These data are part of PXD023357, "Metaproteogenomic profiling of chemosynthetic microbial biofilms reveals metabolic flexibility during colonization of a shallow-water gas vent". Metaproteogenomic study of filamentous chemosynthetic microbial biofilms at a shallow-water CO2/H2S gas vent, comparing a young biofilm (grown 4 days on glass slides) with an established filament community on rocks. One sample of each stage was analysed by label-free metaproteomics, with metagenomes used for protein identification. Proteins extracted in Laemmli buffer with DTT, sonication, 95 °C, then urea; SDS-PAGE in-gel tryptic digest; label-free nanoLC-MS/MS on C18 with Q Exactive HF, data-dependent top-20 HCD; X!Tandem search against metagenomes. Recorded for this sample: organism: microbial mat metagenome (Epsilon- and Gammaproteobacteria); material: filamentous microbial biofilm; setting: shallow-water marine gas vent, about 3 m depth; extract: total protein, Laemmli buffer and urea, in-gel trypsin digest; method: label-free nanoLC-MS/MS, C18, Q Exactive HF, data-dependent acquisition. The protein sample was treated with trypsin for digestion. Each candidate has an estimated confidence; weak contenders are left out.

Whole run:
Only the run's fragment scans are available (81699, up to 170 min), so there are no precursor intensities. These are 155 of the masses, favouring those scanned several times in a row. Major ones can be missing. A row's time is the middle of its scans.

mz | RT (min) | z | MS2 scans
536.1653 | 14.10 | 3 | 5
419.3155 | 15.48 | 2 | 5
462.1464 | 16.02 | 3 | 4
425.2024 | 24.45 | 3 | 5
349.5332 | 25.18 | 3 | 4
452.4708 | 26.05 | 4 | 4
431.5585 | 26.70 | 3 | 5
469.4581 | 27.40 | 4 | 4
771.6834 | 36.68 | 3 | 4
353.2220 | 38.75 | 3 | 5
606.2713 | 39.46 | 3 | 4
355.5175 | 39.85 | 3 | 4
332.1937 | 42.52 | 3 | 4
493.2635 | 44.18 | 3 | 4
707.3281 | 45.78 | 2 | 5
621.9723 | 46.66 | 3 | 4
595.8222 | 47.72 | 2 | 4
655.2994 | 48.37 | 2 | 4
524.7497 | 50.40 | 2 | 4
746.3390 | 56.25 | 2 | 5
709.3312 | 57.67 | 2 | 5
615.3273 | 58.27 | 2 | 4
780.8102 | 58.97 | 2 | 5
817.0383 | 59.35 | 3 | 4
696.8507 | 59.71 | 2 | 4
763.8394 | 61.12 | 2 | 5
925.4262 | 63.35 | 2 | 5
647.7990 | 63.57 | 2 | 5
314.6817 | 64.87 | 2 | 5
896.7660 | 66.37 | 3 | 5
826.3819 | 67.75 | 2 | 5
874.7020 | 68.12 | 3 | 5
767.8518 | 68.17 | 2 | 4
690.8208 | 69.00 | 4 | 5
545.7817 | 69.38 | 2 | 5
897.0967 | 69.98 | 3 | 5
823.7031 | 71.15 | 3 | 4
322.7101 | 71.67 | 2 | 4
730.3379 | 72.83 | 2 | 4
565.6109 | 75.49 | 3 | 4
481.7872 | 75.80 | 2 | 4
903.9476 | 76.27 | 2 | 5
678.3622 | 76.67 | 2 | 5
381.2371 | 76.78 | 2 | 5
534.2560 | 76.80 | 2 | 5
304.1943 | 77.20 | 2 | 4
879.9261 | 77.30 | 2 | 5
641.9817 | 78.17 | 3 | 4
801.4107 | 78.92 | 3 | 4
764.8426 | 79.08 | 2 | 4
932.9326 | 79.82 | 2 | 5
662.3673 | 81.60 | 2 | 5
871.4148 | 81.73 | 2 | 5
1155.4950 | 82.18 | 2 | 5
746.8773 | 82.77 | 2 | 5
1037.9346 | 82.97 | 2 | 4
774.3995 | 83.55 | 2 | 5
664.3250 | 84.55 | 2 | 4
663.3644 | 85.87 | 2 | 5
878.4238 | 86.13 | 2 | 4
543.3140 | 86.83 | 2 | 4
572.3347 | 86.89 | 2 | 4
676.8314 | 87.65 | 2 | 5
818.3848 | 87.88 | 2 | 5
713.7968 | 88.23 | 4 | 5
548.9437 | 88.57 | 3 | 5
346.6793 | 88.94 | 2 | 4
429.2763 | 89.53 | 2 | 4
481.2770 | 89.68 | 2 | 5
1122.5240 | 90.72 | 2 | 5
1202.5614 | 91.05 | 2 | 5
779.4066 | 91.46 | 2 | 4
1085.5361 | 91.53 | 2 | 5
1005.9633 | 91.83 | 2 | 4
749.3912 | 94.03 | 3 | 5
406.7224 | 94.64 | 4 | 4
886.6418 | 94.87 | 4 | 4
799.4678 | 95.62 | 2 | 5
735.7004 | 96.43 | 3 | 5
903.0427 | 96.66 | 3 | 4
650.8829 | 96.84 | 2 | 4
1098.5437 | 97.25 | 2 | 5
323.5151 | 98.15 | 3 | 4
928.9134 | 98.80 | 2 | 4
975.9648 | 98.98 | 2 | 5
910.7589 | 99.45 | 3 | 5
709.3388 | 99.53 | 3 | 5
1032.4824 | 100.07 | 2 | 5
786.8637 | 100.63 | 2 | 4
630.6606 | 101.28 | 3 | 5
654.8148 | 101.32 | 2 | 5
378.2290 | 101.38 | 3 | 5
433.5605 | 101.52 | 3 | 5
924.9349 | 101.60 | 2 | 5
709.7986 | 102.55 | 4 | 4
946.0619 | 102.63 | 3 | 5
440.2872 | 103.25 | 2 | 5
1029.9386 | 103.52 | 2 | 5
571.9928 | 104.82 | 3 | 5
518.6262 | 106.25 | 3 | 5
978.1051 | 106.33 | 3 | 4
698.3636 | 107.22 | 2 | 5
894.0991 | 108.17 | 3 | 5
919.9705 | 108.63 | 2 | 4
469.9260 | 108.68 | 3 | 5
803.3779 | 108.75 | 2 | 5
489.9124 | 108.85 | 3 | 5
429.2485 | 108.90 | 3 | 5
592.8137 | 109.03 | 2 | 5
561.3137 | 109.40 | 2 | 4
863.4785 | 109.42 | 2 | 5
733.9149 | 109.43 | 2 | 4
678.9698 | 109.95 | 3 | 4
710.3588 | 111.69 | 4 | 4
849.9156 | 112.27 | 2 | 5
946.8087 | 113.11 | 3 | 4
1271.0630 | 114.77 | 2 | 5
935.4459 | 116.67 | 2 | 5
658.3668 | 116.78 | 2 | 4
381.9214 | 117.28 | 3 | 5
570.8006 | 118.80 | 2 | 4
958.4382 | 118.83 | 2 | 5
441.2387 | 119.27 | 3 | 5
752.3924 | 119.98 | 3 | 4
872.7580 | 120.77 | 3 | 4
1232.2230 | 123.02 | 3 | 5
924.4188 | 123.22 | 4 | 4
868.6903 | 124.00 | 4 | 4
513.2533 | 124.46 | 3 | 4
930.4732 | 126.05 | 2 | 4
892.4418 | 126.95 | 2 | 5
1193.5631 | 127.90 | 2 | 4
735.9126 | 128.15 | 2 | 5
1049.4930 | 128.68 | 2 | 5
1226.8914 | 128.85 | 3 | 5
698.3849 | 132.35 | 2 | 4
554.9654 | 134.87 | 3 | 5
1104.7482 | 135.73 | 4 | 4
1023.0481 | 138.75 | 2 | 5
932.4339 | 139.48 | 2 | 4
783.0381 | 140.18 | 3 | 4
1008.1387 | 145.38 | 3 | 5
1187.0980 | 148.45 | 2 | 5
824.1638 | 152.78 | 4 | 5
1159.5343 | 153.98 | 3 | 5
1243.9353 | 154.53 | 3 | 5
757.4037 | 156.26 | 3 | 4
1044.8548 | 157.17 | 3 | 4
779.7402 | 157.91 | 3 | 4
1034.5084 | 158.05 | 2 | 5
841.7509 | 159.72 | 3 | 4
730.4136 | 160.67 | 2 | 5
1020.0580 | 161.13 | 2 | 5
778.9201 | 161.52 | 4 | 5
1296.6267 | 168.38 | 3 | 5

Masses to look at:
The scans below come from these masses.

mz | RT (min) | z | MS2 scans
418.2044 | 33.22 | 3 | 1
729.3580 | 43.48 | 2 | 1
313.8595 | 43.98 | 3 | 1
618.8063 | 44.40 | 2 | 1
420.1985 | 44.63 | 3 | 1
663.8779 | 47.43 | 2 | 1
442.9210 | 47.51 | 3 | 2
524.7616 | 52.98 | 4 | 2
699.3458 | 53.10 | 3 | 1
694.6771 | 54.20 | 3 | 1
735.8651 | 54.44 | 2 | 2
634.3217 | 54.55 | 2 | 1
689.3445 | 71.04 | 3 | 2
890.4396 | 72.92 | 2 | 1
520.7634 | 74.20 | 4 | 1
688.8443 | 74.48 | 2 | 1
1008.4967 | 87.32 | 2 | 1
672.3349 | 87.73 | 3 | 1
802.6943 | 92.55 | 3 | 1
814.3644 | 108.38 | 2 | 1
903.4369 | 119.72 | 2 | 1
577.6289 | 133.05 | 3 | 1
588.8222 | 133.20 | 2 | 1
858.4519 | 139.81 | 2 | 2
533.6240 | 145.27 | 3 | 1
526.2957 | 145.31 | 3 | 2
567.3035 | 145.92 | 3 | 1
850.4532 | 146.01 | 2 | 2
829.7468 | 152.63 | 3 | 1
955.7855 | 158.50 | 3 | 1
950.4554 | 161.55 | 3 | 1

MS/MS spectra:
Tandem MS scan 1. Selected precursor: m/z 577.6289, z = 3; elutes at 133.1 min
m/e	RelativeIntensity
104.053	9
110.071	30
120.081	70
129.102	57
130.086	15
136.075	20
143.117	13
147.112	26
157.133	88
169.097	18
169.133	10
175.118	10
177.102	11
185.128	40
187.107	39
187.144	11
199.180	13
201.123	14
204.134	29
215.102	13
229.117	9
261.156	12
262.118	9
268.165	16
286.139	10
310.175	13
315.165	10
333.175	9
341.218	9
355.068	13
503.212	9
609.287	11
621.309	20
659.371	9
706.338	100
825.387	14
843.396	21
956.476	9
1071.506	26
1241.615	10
Matched peaks: {"y6": 706.338, "a2": 157.133, "imm. F": 120.081, "y1-H2O": 129.102, "b2": 185.128, "y2-NH3": 187.107, "imm. H": 110.071, "y2": 204.134, "y9": 1071.506, "y1": 147.112, "y7": 843.396, "y11++": 621.309, "b3-H2O": 268.165, "y1-NH3": 130.086, "y7-H2O": 825.387, "ID-CO internal": 201.123, "y5": 609.287, "y11": 1241.615, "y3-H2O": 315.165, "GID internal": 286.139, "y3": 333.175, "GFG internal": 262.118, "y8": 956.476, "ID internal": 229.117, "PFEE internal": 503.212}
Best match: ALTGFGIDIHPFEEGK
Est. probability: 99%
Other candidates: none close

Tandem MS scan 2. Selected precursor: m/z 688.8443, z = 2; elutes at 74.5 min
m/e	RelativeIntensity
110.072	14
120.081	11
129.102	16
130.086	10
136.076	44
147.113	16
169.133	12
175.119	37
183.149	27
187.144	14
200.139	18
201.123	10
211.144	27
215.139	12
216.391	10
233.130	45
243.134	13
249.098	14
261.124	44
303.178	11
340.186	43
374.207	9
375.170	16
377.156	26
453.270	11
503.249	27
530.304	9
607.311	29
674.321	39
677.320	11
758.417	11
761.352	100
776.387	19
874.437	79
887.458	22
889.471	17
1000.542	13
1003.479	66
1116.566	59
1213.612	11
Matched peaks: {"y7": 761.352, "y8": 874.437, "y9": 1003.479, "y10": 1116.566, "a2": 233.130, "imm. Y": 136.076, "b2": 261.124, "PLE internal": 340.186, "y6": 674.321, "y1": 175.119, "y11++": 607.311, "PL-CO internal": 183.149, "PL internal": 211.144, "b4": 503.249, "LE internal": 243.134, "LE-CO internal": 215.139, "PLEL internal": 453.270, "y2": 303.178, "y11": 1213.612, "LS internal": 201.123, "b3": 374.207}
Best match: YPLELSGGEQQR
Est. probability: 99%
Other candidates: none close

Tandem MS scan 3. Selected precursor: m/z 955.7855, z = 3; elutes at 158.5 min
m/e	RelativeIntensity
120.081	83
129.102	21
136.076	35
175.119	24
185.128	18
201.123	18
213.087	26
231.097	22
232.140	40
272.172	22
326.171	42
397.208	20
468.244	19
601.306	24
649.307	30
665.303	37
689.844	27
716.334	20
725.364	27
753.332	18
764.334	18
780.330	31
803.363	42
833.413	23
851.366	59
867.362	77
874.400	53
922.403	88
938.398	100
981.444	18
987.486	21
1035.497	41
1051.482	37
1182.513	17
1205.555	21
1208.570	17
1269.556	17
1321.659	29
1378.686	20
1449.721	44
Matched peaks: {"y9": 938.398, "imm. F": 120.081, "y8": 851.366, "b14": 1449.721, "b3-H2O": 326.171, "y2": 232.140, "y10": 1051.482, "y6": 649.307, "b12": 1321.659, "b13++": 689.844, "b14++": 725.364, "b2-H2O": 213.087, "y1": 175.119, "b16-H2O++": 833.413, "b2": 231.097, "b4-H2O": 397.208, "b13": 1378.686, "b5-H2O": 468.244, "IS internal": 201.123, "IA internal": 185.128, "y7": 764.334, "y11": 1182.513, "b11": 1208.570, "y12": 1269.556}
Best match: ETIAAEDILHDLGAFSMISSDSQAMGR
Est. probability: 80%
Other candidates: ETIAAEDILHDLGAFSMIASDSQAM[+15.9949]GR (5%)
Another sequence also explains some of the peaks.

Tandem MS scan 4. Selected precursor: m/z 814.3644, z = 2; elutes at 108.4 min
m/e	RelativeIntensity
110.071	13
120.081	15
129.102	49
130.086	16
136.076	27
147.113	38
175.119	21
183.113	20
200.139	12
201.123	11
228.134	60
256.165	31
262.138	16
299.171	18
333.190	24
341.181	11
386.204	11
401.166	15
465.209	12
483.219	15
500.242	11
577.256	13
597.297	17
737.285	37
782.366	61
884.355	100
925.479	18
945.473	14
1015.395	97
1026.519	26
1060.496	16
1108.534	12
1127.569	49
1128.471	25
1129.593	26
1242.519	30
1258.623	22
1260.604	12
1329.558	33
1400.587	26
Matched peaks: {"y8": 1015.395, "precursor-CH4SO++": 782.366, "b2": 228.134, "y11": 1329.558, "y10": 1242.519, "y12": 1400.587, "y9": 1128.471, "y1": 175.119, "b3": 299.171, "b5-NH3": 483.219, "imm. F": 120.081, "a2": 200.139, "b5": 500.242, "b4": 386.204}
Best match: LNASNLM[+15.9949]FC[+57.0215]EDAAR
Est. probability: 90%
Other candidates: none close

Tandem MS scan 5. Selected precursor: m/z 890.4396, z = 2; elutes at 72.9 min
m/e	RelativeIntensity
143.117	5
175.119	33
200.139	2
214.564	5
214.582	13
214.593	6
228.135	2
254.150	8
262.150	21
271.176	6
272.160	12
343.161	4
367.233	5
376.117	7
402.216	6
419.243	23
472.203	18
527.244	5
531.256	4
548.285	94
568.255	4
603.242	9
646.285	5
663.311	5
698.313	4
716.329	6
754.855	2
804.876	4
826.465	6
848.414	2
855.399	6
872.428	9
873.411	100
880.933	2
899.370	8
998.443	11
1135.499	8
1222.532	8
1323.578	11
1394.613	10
Matched peaks: {"y1": 175.119, "b3": 272.160, "y11": 1323.578, "y8": 998.443, "y12": 1394.613, "b3-H2O": 254.150, "y9": 1135.499, "y10": 1222.532, "y7": 899.370, "b4-H2O": 367.233, "a2": 143.117, "y14++": 804.876, "y9++": 568.255}
Best match: GITIATSHVEYESDTR at M+1
Est. probability: 90%
Other candidates: none close

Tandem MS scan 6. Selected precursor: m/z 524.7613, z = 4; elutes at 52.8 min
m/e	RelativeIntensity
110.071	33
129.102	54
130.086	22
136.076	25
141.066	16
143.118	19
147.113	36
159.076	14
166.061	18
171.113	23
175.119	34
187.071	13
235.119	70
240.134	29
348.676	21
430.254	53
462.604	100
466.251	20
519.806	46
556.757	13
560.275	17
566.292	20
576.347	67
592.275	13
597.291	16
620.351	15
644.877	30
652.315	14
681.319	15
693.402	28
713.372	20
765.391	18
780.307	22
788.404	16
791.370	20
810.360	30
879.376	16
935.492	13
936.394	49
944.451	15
Matched peaks: {"y1": 175.119, "imm. H": 110.071, "imm. Y": 136.076, "b6-NH3++": 348.676, "y6-CH4SO": 791.370, "b6": 713.372, "y10-CH4SO++": 560.275, "y10++": 592.275, "y9++": 556.757}
Best match: KGHYLNVTAGTVEEM[+15.9949]M[+15.9949]KR
Est. probability: 90%
Other candidates: none close

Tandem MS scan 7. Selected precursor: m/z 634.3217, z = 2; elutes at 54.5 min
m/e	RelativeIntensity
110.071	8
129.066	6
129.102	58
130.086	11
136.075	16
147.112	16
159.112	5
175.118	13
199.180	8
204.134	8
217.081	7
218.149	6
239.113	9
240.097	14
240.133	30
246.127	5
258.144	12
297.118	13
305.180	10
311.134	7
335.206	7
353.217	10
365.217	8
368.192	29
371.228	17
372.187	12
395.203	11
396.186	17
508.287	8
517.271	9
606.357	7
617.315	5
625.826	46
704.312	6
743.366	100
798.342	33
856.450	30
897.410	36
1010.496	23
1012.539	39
Matched peaks: {"y1-H2O": 129.102, "y8": 897.410, "y7": 798.342, "b2-H2O": 240.133, "y9": 1010.496, "b3": 371.228, "y1": 147.112, "b2": 258.144, "y1-NH3": 130.086, "b3-H2O": 353.217, "y3": 365.217, "y2": 218.149}
Best match: EKIVGC[+57.0215]TDFAK
Est. probability: 99%
Other candidates: none close

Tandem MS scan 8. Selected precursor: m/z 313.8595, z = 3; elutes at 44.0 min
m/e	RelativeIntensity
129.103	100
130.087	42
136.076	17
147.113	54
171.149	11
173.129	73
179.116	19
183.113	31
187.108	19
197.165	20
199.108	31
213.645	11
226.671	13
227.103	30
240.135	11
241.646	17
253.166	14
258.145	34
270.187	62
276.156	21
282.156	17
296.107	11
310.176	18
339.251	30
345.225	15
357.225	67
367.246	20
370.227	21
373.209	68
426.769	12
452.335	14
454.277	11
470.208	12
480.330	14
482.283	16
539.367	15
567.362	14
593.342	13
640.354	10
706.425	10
Matched peaks: {"y1-H2O": 129.103, "a2": 173.129, "y3": 373.209, "b3": 357.225, "y1": 147.113, "y1-NH3": 130.087, "y2-H2O": 258.145, "PE-CO internal": 199.108, "b2-H2O": 183.113, "PE internal": 227.103, "y6++": 370.227, "y2": 276.156, "LRP internal": 367.246, "b3++": 179.116, "y3++": 187.108, "a5": 539.367, "b5": 567.362, "LRPL internal": 480.330, "y7++": 426.769, "b4": 454.277}
Best match: SLRPLPEK
Est. probability: 99%
Other candidates: none close

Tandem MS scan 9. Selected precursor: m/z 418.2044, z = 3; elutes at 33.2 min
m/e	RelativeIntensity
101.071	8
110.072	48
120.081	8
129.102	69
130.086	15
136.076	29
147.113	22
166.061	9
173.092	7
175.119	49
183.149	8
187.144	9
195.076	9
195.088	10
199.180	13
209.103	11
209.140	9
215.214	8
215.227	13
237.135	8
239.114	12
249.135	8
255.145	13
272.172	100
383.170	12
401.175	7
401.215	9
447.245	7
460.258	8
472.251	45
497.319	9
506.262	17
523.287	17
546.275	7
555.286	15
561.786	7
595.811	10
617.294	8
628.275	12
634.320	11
Matched peaks: {"y2": 272.172, "y1": 175.119, "y4": 472.251, "imm. Y": 136.076, "b4": 506.262, "y5-CH4SO": 555.286, "y2-NH3": 255.145, "b5": 634.320, "y3": 401.215, "b5-NH3": 617.294, "imm. Q": 101.071}
Best match: KVYDQM[+15.9949]AEPR
Est. probability: 99%
Other candidates: none close

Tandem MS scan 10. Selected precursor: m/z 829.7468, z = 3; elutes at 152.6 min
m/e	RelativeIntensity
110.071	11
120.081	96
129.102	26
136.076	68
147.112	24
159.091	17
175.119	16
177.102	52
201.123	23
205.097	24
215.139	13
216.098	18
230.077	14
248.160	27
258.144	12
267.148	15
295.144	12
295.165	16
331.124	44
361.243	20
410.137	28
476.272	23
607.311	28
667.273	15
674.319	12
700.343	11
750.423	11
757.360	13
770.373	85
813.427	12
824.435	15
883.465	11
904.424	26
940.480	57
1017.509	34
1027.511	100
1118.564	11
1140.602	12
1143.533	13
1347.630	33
Matched peaks: none made
Best match: no peptide assigned

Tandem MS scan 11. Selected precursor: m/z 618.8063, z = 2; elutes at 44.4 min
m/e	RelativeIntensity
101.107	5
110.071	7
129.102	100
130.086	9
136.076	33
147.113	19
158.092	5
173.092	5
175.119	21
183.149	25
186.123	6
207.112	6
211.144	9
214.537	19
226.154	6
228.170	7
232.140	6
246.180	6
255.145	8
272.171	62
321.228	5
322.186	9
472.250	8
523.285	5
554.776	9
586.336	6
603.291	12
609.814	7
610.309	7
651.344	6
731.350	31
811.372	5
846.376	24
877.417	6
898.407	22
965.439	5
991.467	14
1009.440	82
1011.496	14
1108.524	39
Compared with scan 9, the neutral mass is about 15.99 Da lighter. The peaks in common include that scan's y1, y2 and y4.
Matched peaks: {"y8": 1009.440, "y2": 272.171, "imm. Y": 136.076, "y6": 731.350, "y7": 846.376, "y1": 175.119, "y5": 603.291, "b2-NH3": 211.144, "y4": 472.250, "y2-NH3": 255.145, "b2": 228.170, "a1": 101.107, "b8": 965.439, "y1-NH3": 158.092}
Best match: KVYDQMAEPR
Est. probability: 99%
Other candidates: none close

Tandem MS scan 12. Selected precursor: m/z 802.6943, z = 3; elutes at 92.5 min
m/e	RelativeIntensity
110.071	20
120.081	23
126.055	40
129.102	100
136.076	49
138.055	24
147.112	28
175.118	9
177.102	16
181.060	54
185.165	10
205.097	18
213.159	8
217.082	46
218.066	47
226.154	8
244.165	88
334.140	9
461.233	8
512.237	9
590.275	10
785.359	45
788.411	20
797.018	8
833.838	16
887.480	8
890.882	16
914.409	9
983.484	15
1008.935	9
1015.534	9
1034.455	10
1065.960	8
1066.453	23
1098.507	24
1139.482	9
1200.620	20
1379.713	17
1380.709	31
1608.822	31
Matched peaks: {"y1-H2O": 129.102, "y2": 244.165, "imm. Y": 136.076, "y1": 147.112, "y10": 1098.507, "imm. F": 120.081, "imm. H": 110.071, "b14++": 833.838, "y9": 983.484, "b8-NH3": 1034.455, "b7": 914.409, "y19++": 1139.482, "y2-H2O": 226.154, "precursor-NH3+++": 797.018, "y18++": 1065.960}
Best match: KFDMTQYHEQN[+0.9840]GGELYGYPK
Est. probability: 90%
Other candidates: none close

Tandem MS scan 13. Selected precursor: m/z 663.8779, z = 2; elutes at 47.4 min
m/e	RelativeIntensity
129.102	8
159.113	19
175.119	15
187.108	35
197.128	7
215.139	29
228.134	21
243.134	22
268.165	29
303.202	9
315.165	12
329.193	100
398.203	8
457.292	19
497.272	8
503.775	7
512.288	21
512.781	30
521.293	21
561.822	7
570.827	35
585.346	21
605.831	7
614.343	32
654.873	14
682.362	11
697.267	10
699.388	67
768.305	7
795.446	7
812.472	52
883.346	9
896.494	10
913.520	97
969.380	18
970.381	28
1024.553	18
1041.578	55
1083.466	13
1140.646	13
Matched peaks: {"y3": 329.193, "y8": 913.520, "y6": 699.388, "y9": 1041.578, "y7": 812.472, "y10++": 570.827, "b2": 187.108, "y11++": 614.343, "y9-NH3++": 512.781, "b3-H2O": 268.165, "TL internal": 215.139, "y9++": 521.293, "y5": 585.346, "VQ internal": 228.134, "y9-H2O++": 512.288, "y4": 457.292, "a2": 159.113, "y9-NH3": 1024.553, "y1": 175.119, "precursor-H2O++": 654.873, "y10": 1140.646, "SVQ internal": 315.165, "y6-NH3": 682.362, "y8-NH3": 896.494, "b5-H2O": 497.272, "y7-NH3": 795.446, "y10-H2O++": 561.822, "TL-H2O internal": 197.128, "y11-NH3++": 605.831}
Best match: VSVQTLNQKPGR
Est. probability: 99%
Other candidates: none close

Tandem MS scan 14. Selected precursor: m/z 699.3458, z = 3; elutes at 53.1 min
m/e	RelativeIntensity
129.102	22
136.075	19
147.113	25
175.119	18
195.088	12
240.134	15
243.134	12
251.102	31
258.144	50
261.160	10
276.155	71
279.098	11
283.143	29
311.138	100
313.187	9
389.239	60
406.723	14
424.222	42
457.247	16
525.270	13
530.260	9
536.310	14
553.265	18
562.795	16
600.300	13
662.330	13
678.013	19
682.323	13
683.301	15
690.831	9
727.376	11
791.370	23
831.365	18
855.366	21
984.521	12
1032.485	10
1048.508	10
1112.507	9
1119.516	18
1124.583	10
Matched peaks: {"y6-CH4SO": 791.370, "y6": 855.366, "precursor-CH4SO+++": 678.013, "imm. Y": 136.075, "y1": 175.119, "b8++": 457.247, "b11-H2O++": 562.795, "b7++": 406.723, "y5-CH4SO": 662.330, "b9": 984.521, "precursor++": 1048.508, "b11-H2O": 1124.583, "y9": 1112.507}
Best match: KGHYLNVTAGTVEEM[+15.9949]M[+15.9949]KR
Est. probability: 90%
Other candidates: none close

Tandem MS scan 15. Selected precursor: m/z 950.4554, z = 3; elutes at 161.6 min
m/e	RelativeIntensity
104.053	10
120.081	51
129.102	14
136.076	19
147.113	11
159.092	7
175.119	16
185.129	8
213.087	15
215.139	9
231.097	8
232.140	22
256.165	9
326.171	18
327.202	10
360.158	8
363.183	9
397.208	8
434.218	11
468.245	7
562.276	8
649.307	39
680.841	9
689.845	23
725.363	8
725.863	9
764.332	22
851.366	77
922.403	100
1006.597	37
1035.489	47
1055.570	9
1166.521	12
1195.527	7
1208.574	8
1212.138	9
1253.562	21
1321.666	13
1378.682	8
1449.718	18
Matched peaks: {"y9": 922.403, "y8": 851.366, "imm. F": 120.081, "y10": 1035.489, "y6": 649.307, "b13++": 689.845, "y2": 232.140, "y7": 764.332, "y12": 1253.562, "b3-H2O": 326.171, "b14": 1449.718, "y1": 175.119, "b2-H2O": 213.087, "b12": 1321.666, "y11": 1166.521, "y4": 434.218, "imm. M": 104.053, "y3": 363.183, "b13-H2O++": 680.841, "b14++ 13C": 725.863, "IAA internal": 256.165, "TI internal": 215.139, "b2": 231.097, "y5": 562.276, "b14++": 725.363, "IA internal": 185.129, "b13": 1378.682, "b11": 1208.574, "b4-H2O": 397.208, "b5-H2O": 468.245}
Best match: ETIAAEDILHDLGAFSMIASDSQAMGR
Est. probability: 99%
Other candidates: none close

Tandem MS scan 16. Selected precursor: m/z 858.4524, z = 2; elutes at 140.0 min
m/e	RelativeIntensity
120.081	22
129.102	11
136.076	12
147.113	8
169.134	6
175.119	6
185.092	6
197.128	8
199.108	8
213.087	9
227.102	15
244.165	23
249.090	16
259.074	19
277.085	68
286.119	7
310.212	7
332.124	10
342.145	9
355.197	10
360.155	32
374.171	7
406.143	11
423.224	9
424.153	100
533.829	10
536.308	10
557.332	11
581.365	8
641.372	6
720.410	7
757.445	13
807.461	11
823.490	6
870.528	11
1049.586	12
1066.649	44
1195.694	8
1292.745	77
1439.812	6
Matched peaks: {"b3": 424.153, "y12": 1292.745, "b2": 277.085, "y10": 1066.649, "b3-CH4SO": 360.155, "y2": 244.165, "imm. F": 120.081, "b2-H2O": 259.074, "a2": 249.090, "PE internal": 227.102, "y7": 757.445, "b3-H2O": 406.143, "y8": 870.528, "y1-H2O": 129.102, "y5": 557.332, "PEPVI internal": 536.308, "y10++": 533.829, "y3-H2O": 355.197, "b2-CH4SO": 213.087, "PEPV internal": 423.224, "y11": 1195.694, "PVISIA internal": 581.365, "y1": 147.113, "PV internal": 197.128, "PE-CO internal": 199.108, "y13++": 720.410, "PVI internal": 310.212, "EFP internal": 374.171, "y13": 1439.812, "PV-CO internal": 169.134}
Best match: M[+15.9949]EFPEPVISIAIEPK
Est. probability: 99%
Other candidates: none close

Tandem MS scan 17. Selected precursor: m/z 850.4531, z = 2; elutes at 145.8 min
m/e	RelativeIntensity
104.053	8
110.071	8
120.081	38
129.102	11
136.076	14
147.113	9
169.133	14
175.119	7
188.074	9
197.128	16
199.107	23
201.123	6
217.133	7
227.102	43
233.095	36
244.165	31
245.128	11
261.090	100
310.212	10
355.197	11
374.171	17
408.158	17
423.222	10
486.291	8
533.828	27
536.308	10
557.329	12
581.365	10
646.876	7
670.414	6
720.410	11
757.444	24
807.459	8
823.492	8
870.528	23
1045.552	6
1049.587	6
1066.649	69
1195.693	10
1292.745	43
Relative to scan 16, this peptide measures about 16.00 Da lighter. Recurring here: that scan's y5, y7, y8, y10, y10++, y11, y12 and y13++. Moved by the same mass: that scan's b2 to 261.090, b3 to 408.158.
Matched peaks: {"b2": 261.090, "y10": 1066.649, "PE internal": 227.102, "y12": 1292.745, "imm. F": 120.081, "a2": 233.095, "y2": 244.165, "y10++": 533.828, "y7": 757.444, "PE-CO internal": 199.107, "y8": 870.528, "b3": 408.158, "EFP internal": 374.171, "PV internal": 197.128, "PV-CO internal": 169.133, "y5": 557.329, "FP internal": 245.128, "y3-H2O": 355.197, "y13++": 720.410, "y1-H2O": 129.102, "PEPV internal": 423.222, "PVI internal": 310.212, "PEPVI internal": 536.308, "PVISIA internal": 581.365, "y11": 1195.693, "y1": 147.113, "imm. M": 104.053, "y4": 486.291, "FP-CO internal": 217.133, "y12++": 646.876, "y6": 670.414, "IS internal": 201.123}
Best match: MEFPEPVISIAIEPK
Est. probability: 99%
Other candidates: none close

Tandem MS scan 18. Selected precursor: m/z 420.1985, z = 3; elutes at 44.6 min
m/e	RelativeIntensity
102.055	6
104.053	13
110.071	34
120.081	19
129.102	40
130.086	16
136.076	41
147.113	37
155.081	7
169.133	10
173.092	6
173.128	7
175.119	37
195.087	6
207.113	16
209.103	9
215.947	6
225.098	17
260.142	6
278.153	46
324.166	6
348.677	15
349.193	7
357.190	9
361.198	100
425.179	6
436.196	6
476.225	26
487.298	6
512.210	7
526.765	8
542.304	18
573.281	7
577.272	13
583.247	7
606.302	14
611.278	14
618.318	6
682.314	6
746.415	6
Matched peaks: {"y2": 361.198, "y1": 175.119, "imm. H": 110.071, "y3": 476.225, "b6": 611.278, "y4": 577.272, "HATD internal": 425.179, "b3": 324.166, "b7": 682.314}
Best match: VSHATDATDWR
Est. probability: 95%
Other candidates: none close

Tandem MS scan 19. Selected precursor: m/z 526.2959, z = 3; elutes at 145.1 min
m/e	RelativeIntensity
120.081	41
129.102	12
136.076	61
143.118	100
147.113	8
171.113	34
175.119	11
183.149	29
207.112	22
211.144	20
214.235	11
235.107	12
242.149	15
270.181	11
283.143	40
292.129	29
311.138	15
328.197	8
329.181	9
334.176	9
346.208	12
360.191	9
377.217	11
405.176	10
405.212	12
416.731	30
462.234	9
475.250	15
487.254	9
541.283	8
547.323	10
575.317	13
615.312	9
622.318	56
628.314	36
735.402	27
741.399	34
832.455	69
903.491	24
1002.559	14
Matched peaks: {"a2": 143.118, "y7": 832.455, "imm. Y": 136.076, "y5": 622.318, "imm. F": 120.081, "b2": 171.113, "y7++": 416.731, "AYG internal": 292.129, "PL-CO internal": 183.149, "y6": 735.402, "y8": 903.491, "AY-CO internal": 207.112, "PL internal": 211.144, "y4": 475.250, "b3": 242.149, "y9": 1002.559, "b6": 575.317, "y3": 346.208, "b4": 405.212, "y1-H2O": 129.102, "AY internal": 235.107, "GLV internal": 270.181, "a4": 377.217, "FEQ internal": 405.176, "a6": 547.323, "YGL internal": 334.176, "PLFEQ internal": 615.312, "b5": 462.234, "y3-NH3": 329.181, "PLFE internal": 487.254, "y1": 147.113, "y3-H2O": 328.197}
Best match: GIAYGLVAPLFEQAK
Est. probability: 99%
Other candidates: none close

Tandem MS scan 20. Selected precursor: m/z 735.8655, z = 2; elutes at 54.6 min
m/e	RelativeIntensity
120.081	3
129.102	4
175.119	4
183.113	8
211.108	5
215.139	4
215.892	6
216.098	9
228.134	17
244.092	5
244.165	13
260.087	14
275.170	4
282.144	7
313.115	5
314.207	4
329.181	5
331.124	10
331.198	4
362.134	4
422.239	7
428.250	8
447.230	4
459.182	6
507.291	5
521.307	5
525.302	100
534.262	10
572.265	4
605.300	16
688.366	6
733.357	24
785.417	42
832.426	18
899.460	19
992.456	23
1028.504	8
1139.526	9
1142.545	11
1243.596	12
Matched peaks: {"y5": 525.302, "y7": 785.417, "y8": 899.460, "b2": 228.134, "y2": 244.165, "y11": 1243.596, "y10": 1142.545, "NT internal": 216.098, "y4": 428.250, "y9": 1028.504, "PPS internal": 282.144, "y6": 688.366, "NTNE internal": 459.182, "NE internal": 244.092, "y5-H2O": 507.291, "b3": 329.181, "b2-NH3": 211.108, "y1-H2O": 129.102, "b5": 572.265, "y3": 331.198}
Best match: LNTNENPYPPSPK
Est. probability: 99%
Other candidates: none close

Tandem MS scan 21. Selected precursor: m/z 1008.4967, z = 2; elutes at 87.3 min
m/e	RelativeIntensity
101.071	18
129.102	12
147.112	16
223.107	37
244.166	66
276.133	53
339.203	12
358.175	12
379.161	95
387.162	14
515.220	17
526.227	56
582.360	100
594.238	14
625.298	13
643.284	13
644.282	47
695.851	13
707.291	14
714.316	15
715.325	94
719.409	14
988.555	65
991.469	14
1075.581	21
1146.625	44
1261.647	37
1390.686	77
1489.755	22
Matched peaks: {"y5": 582.360, "b3": 379.161, "y13": 1390.686, "y2": 244.166, "y9": 988.555, "b4": 526.227, "QF internal": 276.133, "y11": 1146.625, "a2": 223.107, "y12": 1261.647, "y14": 1489.755, "y10": 1075.581, "imm. Q": 101.071, "y1": 147.112, "y6": 719.409, "y13++": 695.851, "b5": 625.298, "y1-H2O": 129.102, "PIQ internal": 339.203}
Best match: SYQFVEDASPTAHPIQPK at M+1
Est. probability: 99%
Other candidates: none close

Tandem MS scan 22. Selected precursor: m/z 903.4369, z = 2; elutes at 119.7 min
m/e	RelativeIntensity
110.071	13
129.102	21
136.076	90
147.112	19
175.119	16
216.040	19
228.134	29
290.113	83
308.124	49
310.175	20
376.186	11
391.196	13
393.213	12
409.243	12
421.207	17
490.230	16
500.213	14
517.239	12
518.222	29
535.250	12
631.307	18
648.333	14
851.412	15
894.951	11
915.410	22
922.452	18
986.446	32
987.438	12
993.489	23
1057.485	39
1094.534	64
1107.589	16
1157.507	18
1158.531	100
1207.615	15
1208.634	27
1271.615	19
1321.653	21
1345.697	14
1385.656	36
Matched peaks: none made
Best match: unknown

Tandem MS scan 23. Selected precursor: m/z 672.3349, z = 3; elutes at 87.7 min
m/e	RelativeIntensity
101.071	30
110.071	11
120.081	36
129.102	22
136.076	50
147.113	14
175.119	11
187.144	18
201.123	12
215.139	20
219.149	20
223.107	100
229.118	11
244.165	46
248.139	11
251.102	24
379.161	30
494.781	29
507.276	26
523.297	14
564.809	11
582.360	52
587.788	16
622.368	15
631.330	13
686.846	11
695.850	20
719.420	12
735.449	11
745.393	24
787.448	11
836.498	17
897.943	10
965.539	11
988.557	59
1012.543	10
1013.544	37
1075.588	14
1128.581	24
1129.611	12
Matched peaks: {"a2": 223.107, "y9": 988.557, "y5": 582.360, "imm. Y": 136.076, "y2": 244.165, "imm. F": 120.081, "imm. Q": 101.071, "b3": 379.161, "y9++": 494.781, "b2": 251.102, "y1-H2O": 129.102, "y13++": 695.850, "y1": 147.113, "y10": 1075.588, "y12++": 631.330, "y6": 719.420, "VE-CO internal": 201.123, "y13-H2O++": 686.846, "VE internal": 229.118, "imm. H": 110.071, "y11-H2O++": 564.809}
Best match: SYQFVEDASPTAHPIQPK
Est. probability: 99%
Other candidates: none close

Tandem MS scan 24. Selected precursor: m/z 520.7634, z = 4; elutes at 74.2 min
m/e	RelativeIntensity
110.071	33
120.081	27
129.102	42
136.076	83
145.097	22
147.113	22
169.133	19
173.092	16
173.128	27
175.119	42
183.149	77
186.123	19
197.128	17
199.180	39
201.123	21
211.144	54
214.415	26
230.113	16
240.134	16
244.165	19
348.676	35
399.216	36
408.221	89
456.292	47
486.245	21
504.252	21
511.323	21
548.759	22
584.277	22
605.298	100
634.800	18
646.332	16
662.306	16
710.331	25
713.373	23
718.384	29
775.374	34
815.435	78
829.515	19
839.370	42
Against scan 6, the neutral mass is about 15.99 Da lighter. The peaks in common include scan 6's b6 and y1. Moved by the same mass, divided by the ion's charge: scan 6's y9++ to 548.759, y10++ to 584.277.
Matched peaks: {"imm. Y": 136.076, "y6": 839.370, "y1": 175.119, "b6-NH3++": 348.676, "y6-CH4SO": 775.374, "imm. H": 110.071, "y5": 710.331, "b6": 713.373, "y9++": 548.759, "y10++": 584.277, "b4": 486.245, "b2": 186.123, "y11++": 634.800, "y5-CH4SO": 646.332, "TAG internal": 230.113}
Best match: KGHYLNVTAGTVEEM[+15.9949]MKR
Est. probability: 55%
Other candidates: KGHYLNVTAGTVEEMM[+15.9949]KR (45%)
The peaks do not settle the modification site.

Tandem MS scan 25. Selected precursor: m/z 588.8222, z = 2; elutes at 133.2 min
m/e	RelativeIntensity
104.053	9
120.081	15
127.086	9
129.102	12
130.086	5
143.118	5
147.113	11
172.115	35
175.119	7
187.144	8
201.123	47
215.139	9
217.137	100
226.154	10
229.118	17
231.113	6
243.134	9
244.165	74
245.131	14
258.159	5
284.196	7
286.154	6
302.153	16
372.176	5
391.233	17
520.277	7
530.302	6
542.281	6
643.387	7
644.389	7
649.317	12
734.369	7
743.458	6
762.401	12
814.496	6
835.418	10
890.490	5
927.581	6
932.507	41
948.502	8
Matched peaks: none made
Best match: not identified

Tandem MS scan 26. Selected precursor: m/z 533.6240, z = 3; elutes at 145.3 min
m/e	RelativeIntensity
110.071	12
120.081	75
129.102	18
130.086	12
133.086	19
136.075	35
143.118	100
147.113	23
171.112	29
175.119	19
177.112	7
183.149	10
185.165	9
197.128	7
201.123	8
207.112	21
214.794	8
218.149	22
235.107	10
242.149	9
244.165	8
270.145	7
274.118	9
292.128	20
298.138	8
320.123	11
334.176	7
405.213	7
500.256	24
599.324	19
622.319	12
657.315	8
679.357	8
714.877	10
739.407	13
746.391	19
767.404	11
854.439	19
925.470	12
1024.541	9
Compared with scan 19, the neutral mass is about 21.98 Da heavier. The peaks in common include scan 19's b2, b3, b4 and y1. Moved by the same mass: that scan's y7 to 854.439, y8 to 925.470, y9 to 1024.541.
Matched peaks: {"a2": 143.118, "imm. F": 120.081, "imm. Y": 136.075, "b2": 171.112, "y1": 147.113, "y2": 218.149, "AY-CO internal": 207.112, "AYG internal": 292.128, "y7": 854.439, "y1-H2O": 129.102, "y1-NH3": 130.086, "y8": 925.470, "AY internal": 235.107, "y13++": 714.877, "y9": 1024.541, "b3": 242.149, "y2-NH3": 201.123, "y12++": 679.357, "b4": 405.213, "YGL internal": 334.176}
Best match: GIAYGLVAPLFEQAK and a sodium ion in place of a proton (+21.982 Da), position not fixed by the fragments
Est. probability: 90%
Other candidates: none close

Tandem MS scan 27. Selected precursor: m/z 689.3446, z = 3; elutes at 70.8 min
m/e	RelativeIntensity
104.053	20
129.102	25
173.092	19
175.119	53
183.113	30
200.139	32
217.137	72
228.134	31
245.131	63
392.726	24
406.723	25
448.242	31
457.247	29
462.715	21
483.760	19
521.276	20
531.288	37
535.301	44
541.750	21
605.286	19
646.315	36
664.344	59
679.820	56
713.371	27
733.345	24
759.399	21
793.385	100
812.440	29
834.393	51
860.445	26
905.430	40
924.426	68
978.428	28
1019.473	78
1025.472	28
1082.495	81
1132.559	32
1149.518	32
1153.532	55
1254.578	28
Matched peaks: {"y1": 175.119, "b8-H2O++": 448.242, "b8++": 457.247, "b7": 812.440, "b6": 713.371, "b7++": 406.723, "b10++": 521.276, "imm. M": 104.053, "b9-H2O++": 483.760}
Best match: KGHYLNVTAGTVEEMMKR at M+2
Est. probability: 65%
Other candidates: KGHYLNVTAGVTEEMMKR at M+2 (10%); something else (25%)
The peaks leave doubt about the order of one residue pair.

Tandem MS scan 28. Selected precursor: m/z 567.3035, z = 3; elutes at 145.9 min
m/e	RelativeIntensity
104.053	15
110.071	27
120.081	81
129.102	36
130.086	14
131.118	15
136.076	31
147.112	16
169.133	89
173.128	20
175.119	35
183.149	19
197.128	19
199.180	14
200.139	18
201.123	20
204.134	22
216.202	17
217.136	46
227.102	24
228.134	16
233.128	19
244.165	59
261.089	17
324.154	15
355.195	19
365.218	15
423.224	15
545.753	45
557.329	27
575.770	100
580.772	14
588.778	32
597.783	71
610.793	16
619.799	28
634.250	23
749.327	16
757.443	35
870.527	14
The same neutral mass as scan 17, in a different charge state and at about the same time. The peaks in common include that scan's b2, y1, y2, y5, y7 and y8.
Matched peaks: {"imm. F": 120.081, "y2": 244.165, "y1-H2O": 129.102, "y7": 757.443, "y5": 557.329, "b5": 634.250, "y3-H2O": 355.195, "b2": 261.089, "y1": 147.112, "imm. M": 104.053, "PEPV internal": 423.224, "PEP internal": 324.154, "y1-NH3": 130.086, "y8": 870.527}
Best match: MEFPEPVISIAIEPK
Est. probability: 99%
Other candidates: none close

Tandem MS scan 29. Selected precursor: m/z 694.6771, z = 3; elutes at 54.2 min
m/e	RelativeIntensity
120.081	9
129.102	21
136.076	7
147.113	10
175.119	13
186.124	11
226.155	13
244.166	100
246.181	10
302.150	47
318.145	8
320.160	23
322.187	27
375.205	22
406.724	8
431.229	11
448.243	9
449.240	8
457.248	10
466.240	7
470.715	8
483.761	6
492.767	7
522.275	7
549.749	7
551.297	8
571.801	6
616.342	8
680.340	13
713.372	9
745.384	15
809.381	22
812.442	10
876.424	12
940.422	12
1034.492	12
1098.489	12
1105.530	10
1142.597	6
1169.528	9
Matched peaks: {"y1": 175.119, "b2": 186.124, "b7": 812.442, "b8++": 457.248, "b6": 713.372, "b8-H2O++": 448.243, "b7++": 406.724, "imm. Y": 136.076, "b9++": 492.767, "b11++": 571.801, "b9-H2O++": 483.761, "b11": 1142.597}
Best match: KGHYLNVTAGTVEEM[+15.9949]MKR at M+2
Est. probability: 45%
Other candidates: KGHYLNVTAGTVEEMM[+15.9949]KR at M+2 (30%); something else (25%)
The peaks do not settle the modification site.

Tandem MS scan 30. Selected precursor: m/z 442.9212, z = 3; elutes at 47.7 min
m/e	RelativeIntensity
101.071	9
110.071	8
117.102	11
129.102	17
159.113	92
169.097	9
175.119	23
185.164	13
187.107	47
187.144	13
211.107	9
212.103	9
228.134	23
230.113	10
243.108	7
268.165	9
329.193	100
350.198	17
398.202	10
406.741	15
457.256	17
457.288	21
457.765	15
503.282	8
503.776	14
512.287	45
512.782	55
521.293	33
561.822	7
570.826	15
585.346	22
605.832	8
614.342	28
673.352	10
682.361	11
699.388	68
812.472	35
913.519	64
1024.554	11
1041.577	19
The same neutral mass as scan 13, at another charge and at about the same time. The peaks in common include scan 13's y5, y6, y7, y8, y9, y9++, y10++ and y11++.
Matched peaks: {"y3": 329.193, "a2": 159.113, "y6": 699.388, "y8": 913.519, "y9-NH3++": 512.782, "b2": 187.107, "y9-H2O++": 512.287, "y7": 812.472, "y9++": 521.293, "y11++": 614.342, "VQ internal": 228.134, "y1": 175.119, "y5": 585.346, "y4": 457.288, "y9": 1041.577, "y6++": 350.198, "y10++": 570.826, "y7++": 406.741, "y6-NH3": 682.361, "y9-NH3": 1024.554, "QT internal": 230.113, "imm. Q": 101.071, "b3-H2O": 268.165, "QT-H2O internal": 212.103, "b2-H2O": 169.097, "y11-NH3++": 605.832, "y10-H2O++": 561.822, "NQ internal": 243.108}
Best match: VSVQTLNQKPGR
Est. probability: 99%
Other candidates: none close

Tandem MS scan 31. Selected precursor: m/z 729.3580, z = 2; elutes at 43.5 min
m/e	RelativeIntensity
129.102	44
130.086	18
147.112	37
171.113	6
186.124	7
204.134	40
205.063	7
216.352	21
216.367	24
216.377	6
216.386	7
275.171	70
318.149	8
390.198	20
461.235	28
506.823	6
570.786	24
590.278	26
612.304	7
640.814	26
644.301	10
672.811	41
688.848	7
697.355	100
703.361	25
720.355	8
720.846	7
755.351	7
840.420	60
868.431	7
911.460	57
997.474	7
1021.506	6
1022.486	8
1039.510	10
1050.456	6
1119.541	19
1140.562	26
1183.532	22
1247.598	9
Matched peaks: {"precursor-CH4SO++": 697.355, "y3": 275.171, "y8": 840.420, "y9": 911.460, "y1-H2O": 129.102, "y13++": 672.811, "y2": 204.134, "y1": 147.112, "y5": 461.235, "y11": 1140.562, "y6": 590.278, "y13-CH4SO++": 640.814, "y7": 703.361, "y11++": 570.786, "b11": 1183.532, "y4": 390.198, "b11-CH4SO": 1119.541, "y1-NH3": 130.086, "y10": 1039.510, "y12++": 644.301, "b13-CH4SO": 1247.598, "b3": 318.149, "precursor-H2O++": 720.355, "y10-NH3": 1022.486, "b7": 755.351, "b8": 868.431, "b9": 997.474, "y12-CH4SO++": 612.304, "y2-H2O": 186.124, "GM[+15.9949] internal": 205.063, "precursor-NH3++": 720.846, "b2": 171.113, "y10-H2O": 1021.506}
Best match: IGM[+15.9949]TQAHLEADAGK
Est. probability: 99%
Other candidates: none close

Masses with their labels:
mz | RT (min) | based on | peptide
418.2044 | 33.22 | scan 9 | KVYDQM[+15.9949]AEPR
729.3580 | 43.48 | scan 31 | IGM[+15.9949]TQAHLEADAGK
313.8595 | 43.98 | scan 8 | SLRPLPEK
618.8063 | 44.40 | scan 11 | KVYDQMAEPR
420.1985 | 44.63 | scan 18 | VSHATDATDWR
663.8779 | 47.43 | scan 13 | VSVQTLNQKPGR
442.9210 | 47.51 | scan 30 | VSVQTLNQKPGR
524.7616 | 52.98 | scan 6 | KGHYLNVTAGTVEEM[+15.9949]M[+15.9949]KR
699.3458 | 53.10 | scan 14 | KGHYLNVTAGTVEEM[+15.9949]M[+15.9949]KR
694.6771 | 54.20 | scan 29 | KGHYLNVTAGTVEEM[+15.9949]MKR at M+2 (only a guess)
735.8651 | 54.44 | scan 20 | LNTNENPYPPSPK
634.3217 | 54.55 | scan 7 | EKIVGC[+57.0215]TDFAK
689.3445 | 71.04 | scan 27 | KGHYLNVTAGTVEEMMKR at M+2 (uncertain)
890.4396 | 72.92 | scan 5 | GITIATSHVEYESDTR at M+1
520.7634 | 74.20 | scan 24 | KGHYLNVTAGTVEEM[+15.9949]MKR (site uncertain)
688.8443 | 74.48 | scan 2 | YPLELSGGEQQR
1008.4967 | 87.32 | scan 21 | SYQFVEDASPTAHPIQPK at M+1
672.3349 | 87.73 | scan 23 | SYQFVEDASPTAHPIQPK
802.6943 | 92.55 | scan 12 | KFDMTQYHEQN[+0.9840]GGELYGYPK
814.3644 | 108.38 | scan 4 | LNASNLM[+15.9949]FC[+57.0215]EDAAR
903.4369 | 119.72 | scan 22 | not assigned
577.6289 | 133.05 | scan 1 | ALTGFGIDIHPFEEGK
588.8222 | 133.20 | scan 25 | not assigned
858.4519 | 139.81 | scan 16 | M[+15.9949]EFPEPVISIAIEPK
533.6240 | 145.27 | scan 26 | GIAYGLVAPLFEQAK + a sodium ion in place of a proton (+21.982 Da) (site open)
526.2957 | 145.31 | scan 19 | GIAYGLVAPLFEQAK
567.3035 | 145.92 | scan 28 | MEFPEPVISIAIEPK
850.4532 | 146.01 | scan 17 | MEFPEPVISIAIEPK
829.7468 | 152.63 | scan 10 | not assigned
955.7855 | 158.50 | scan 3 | ETIAAEDILHDLGAFSMISSDSQAMGR (uncertain)
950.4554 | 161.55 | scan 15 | ETIAAEDILHDLGAFSMIASDSQAMGR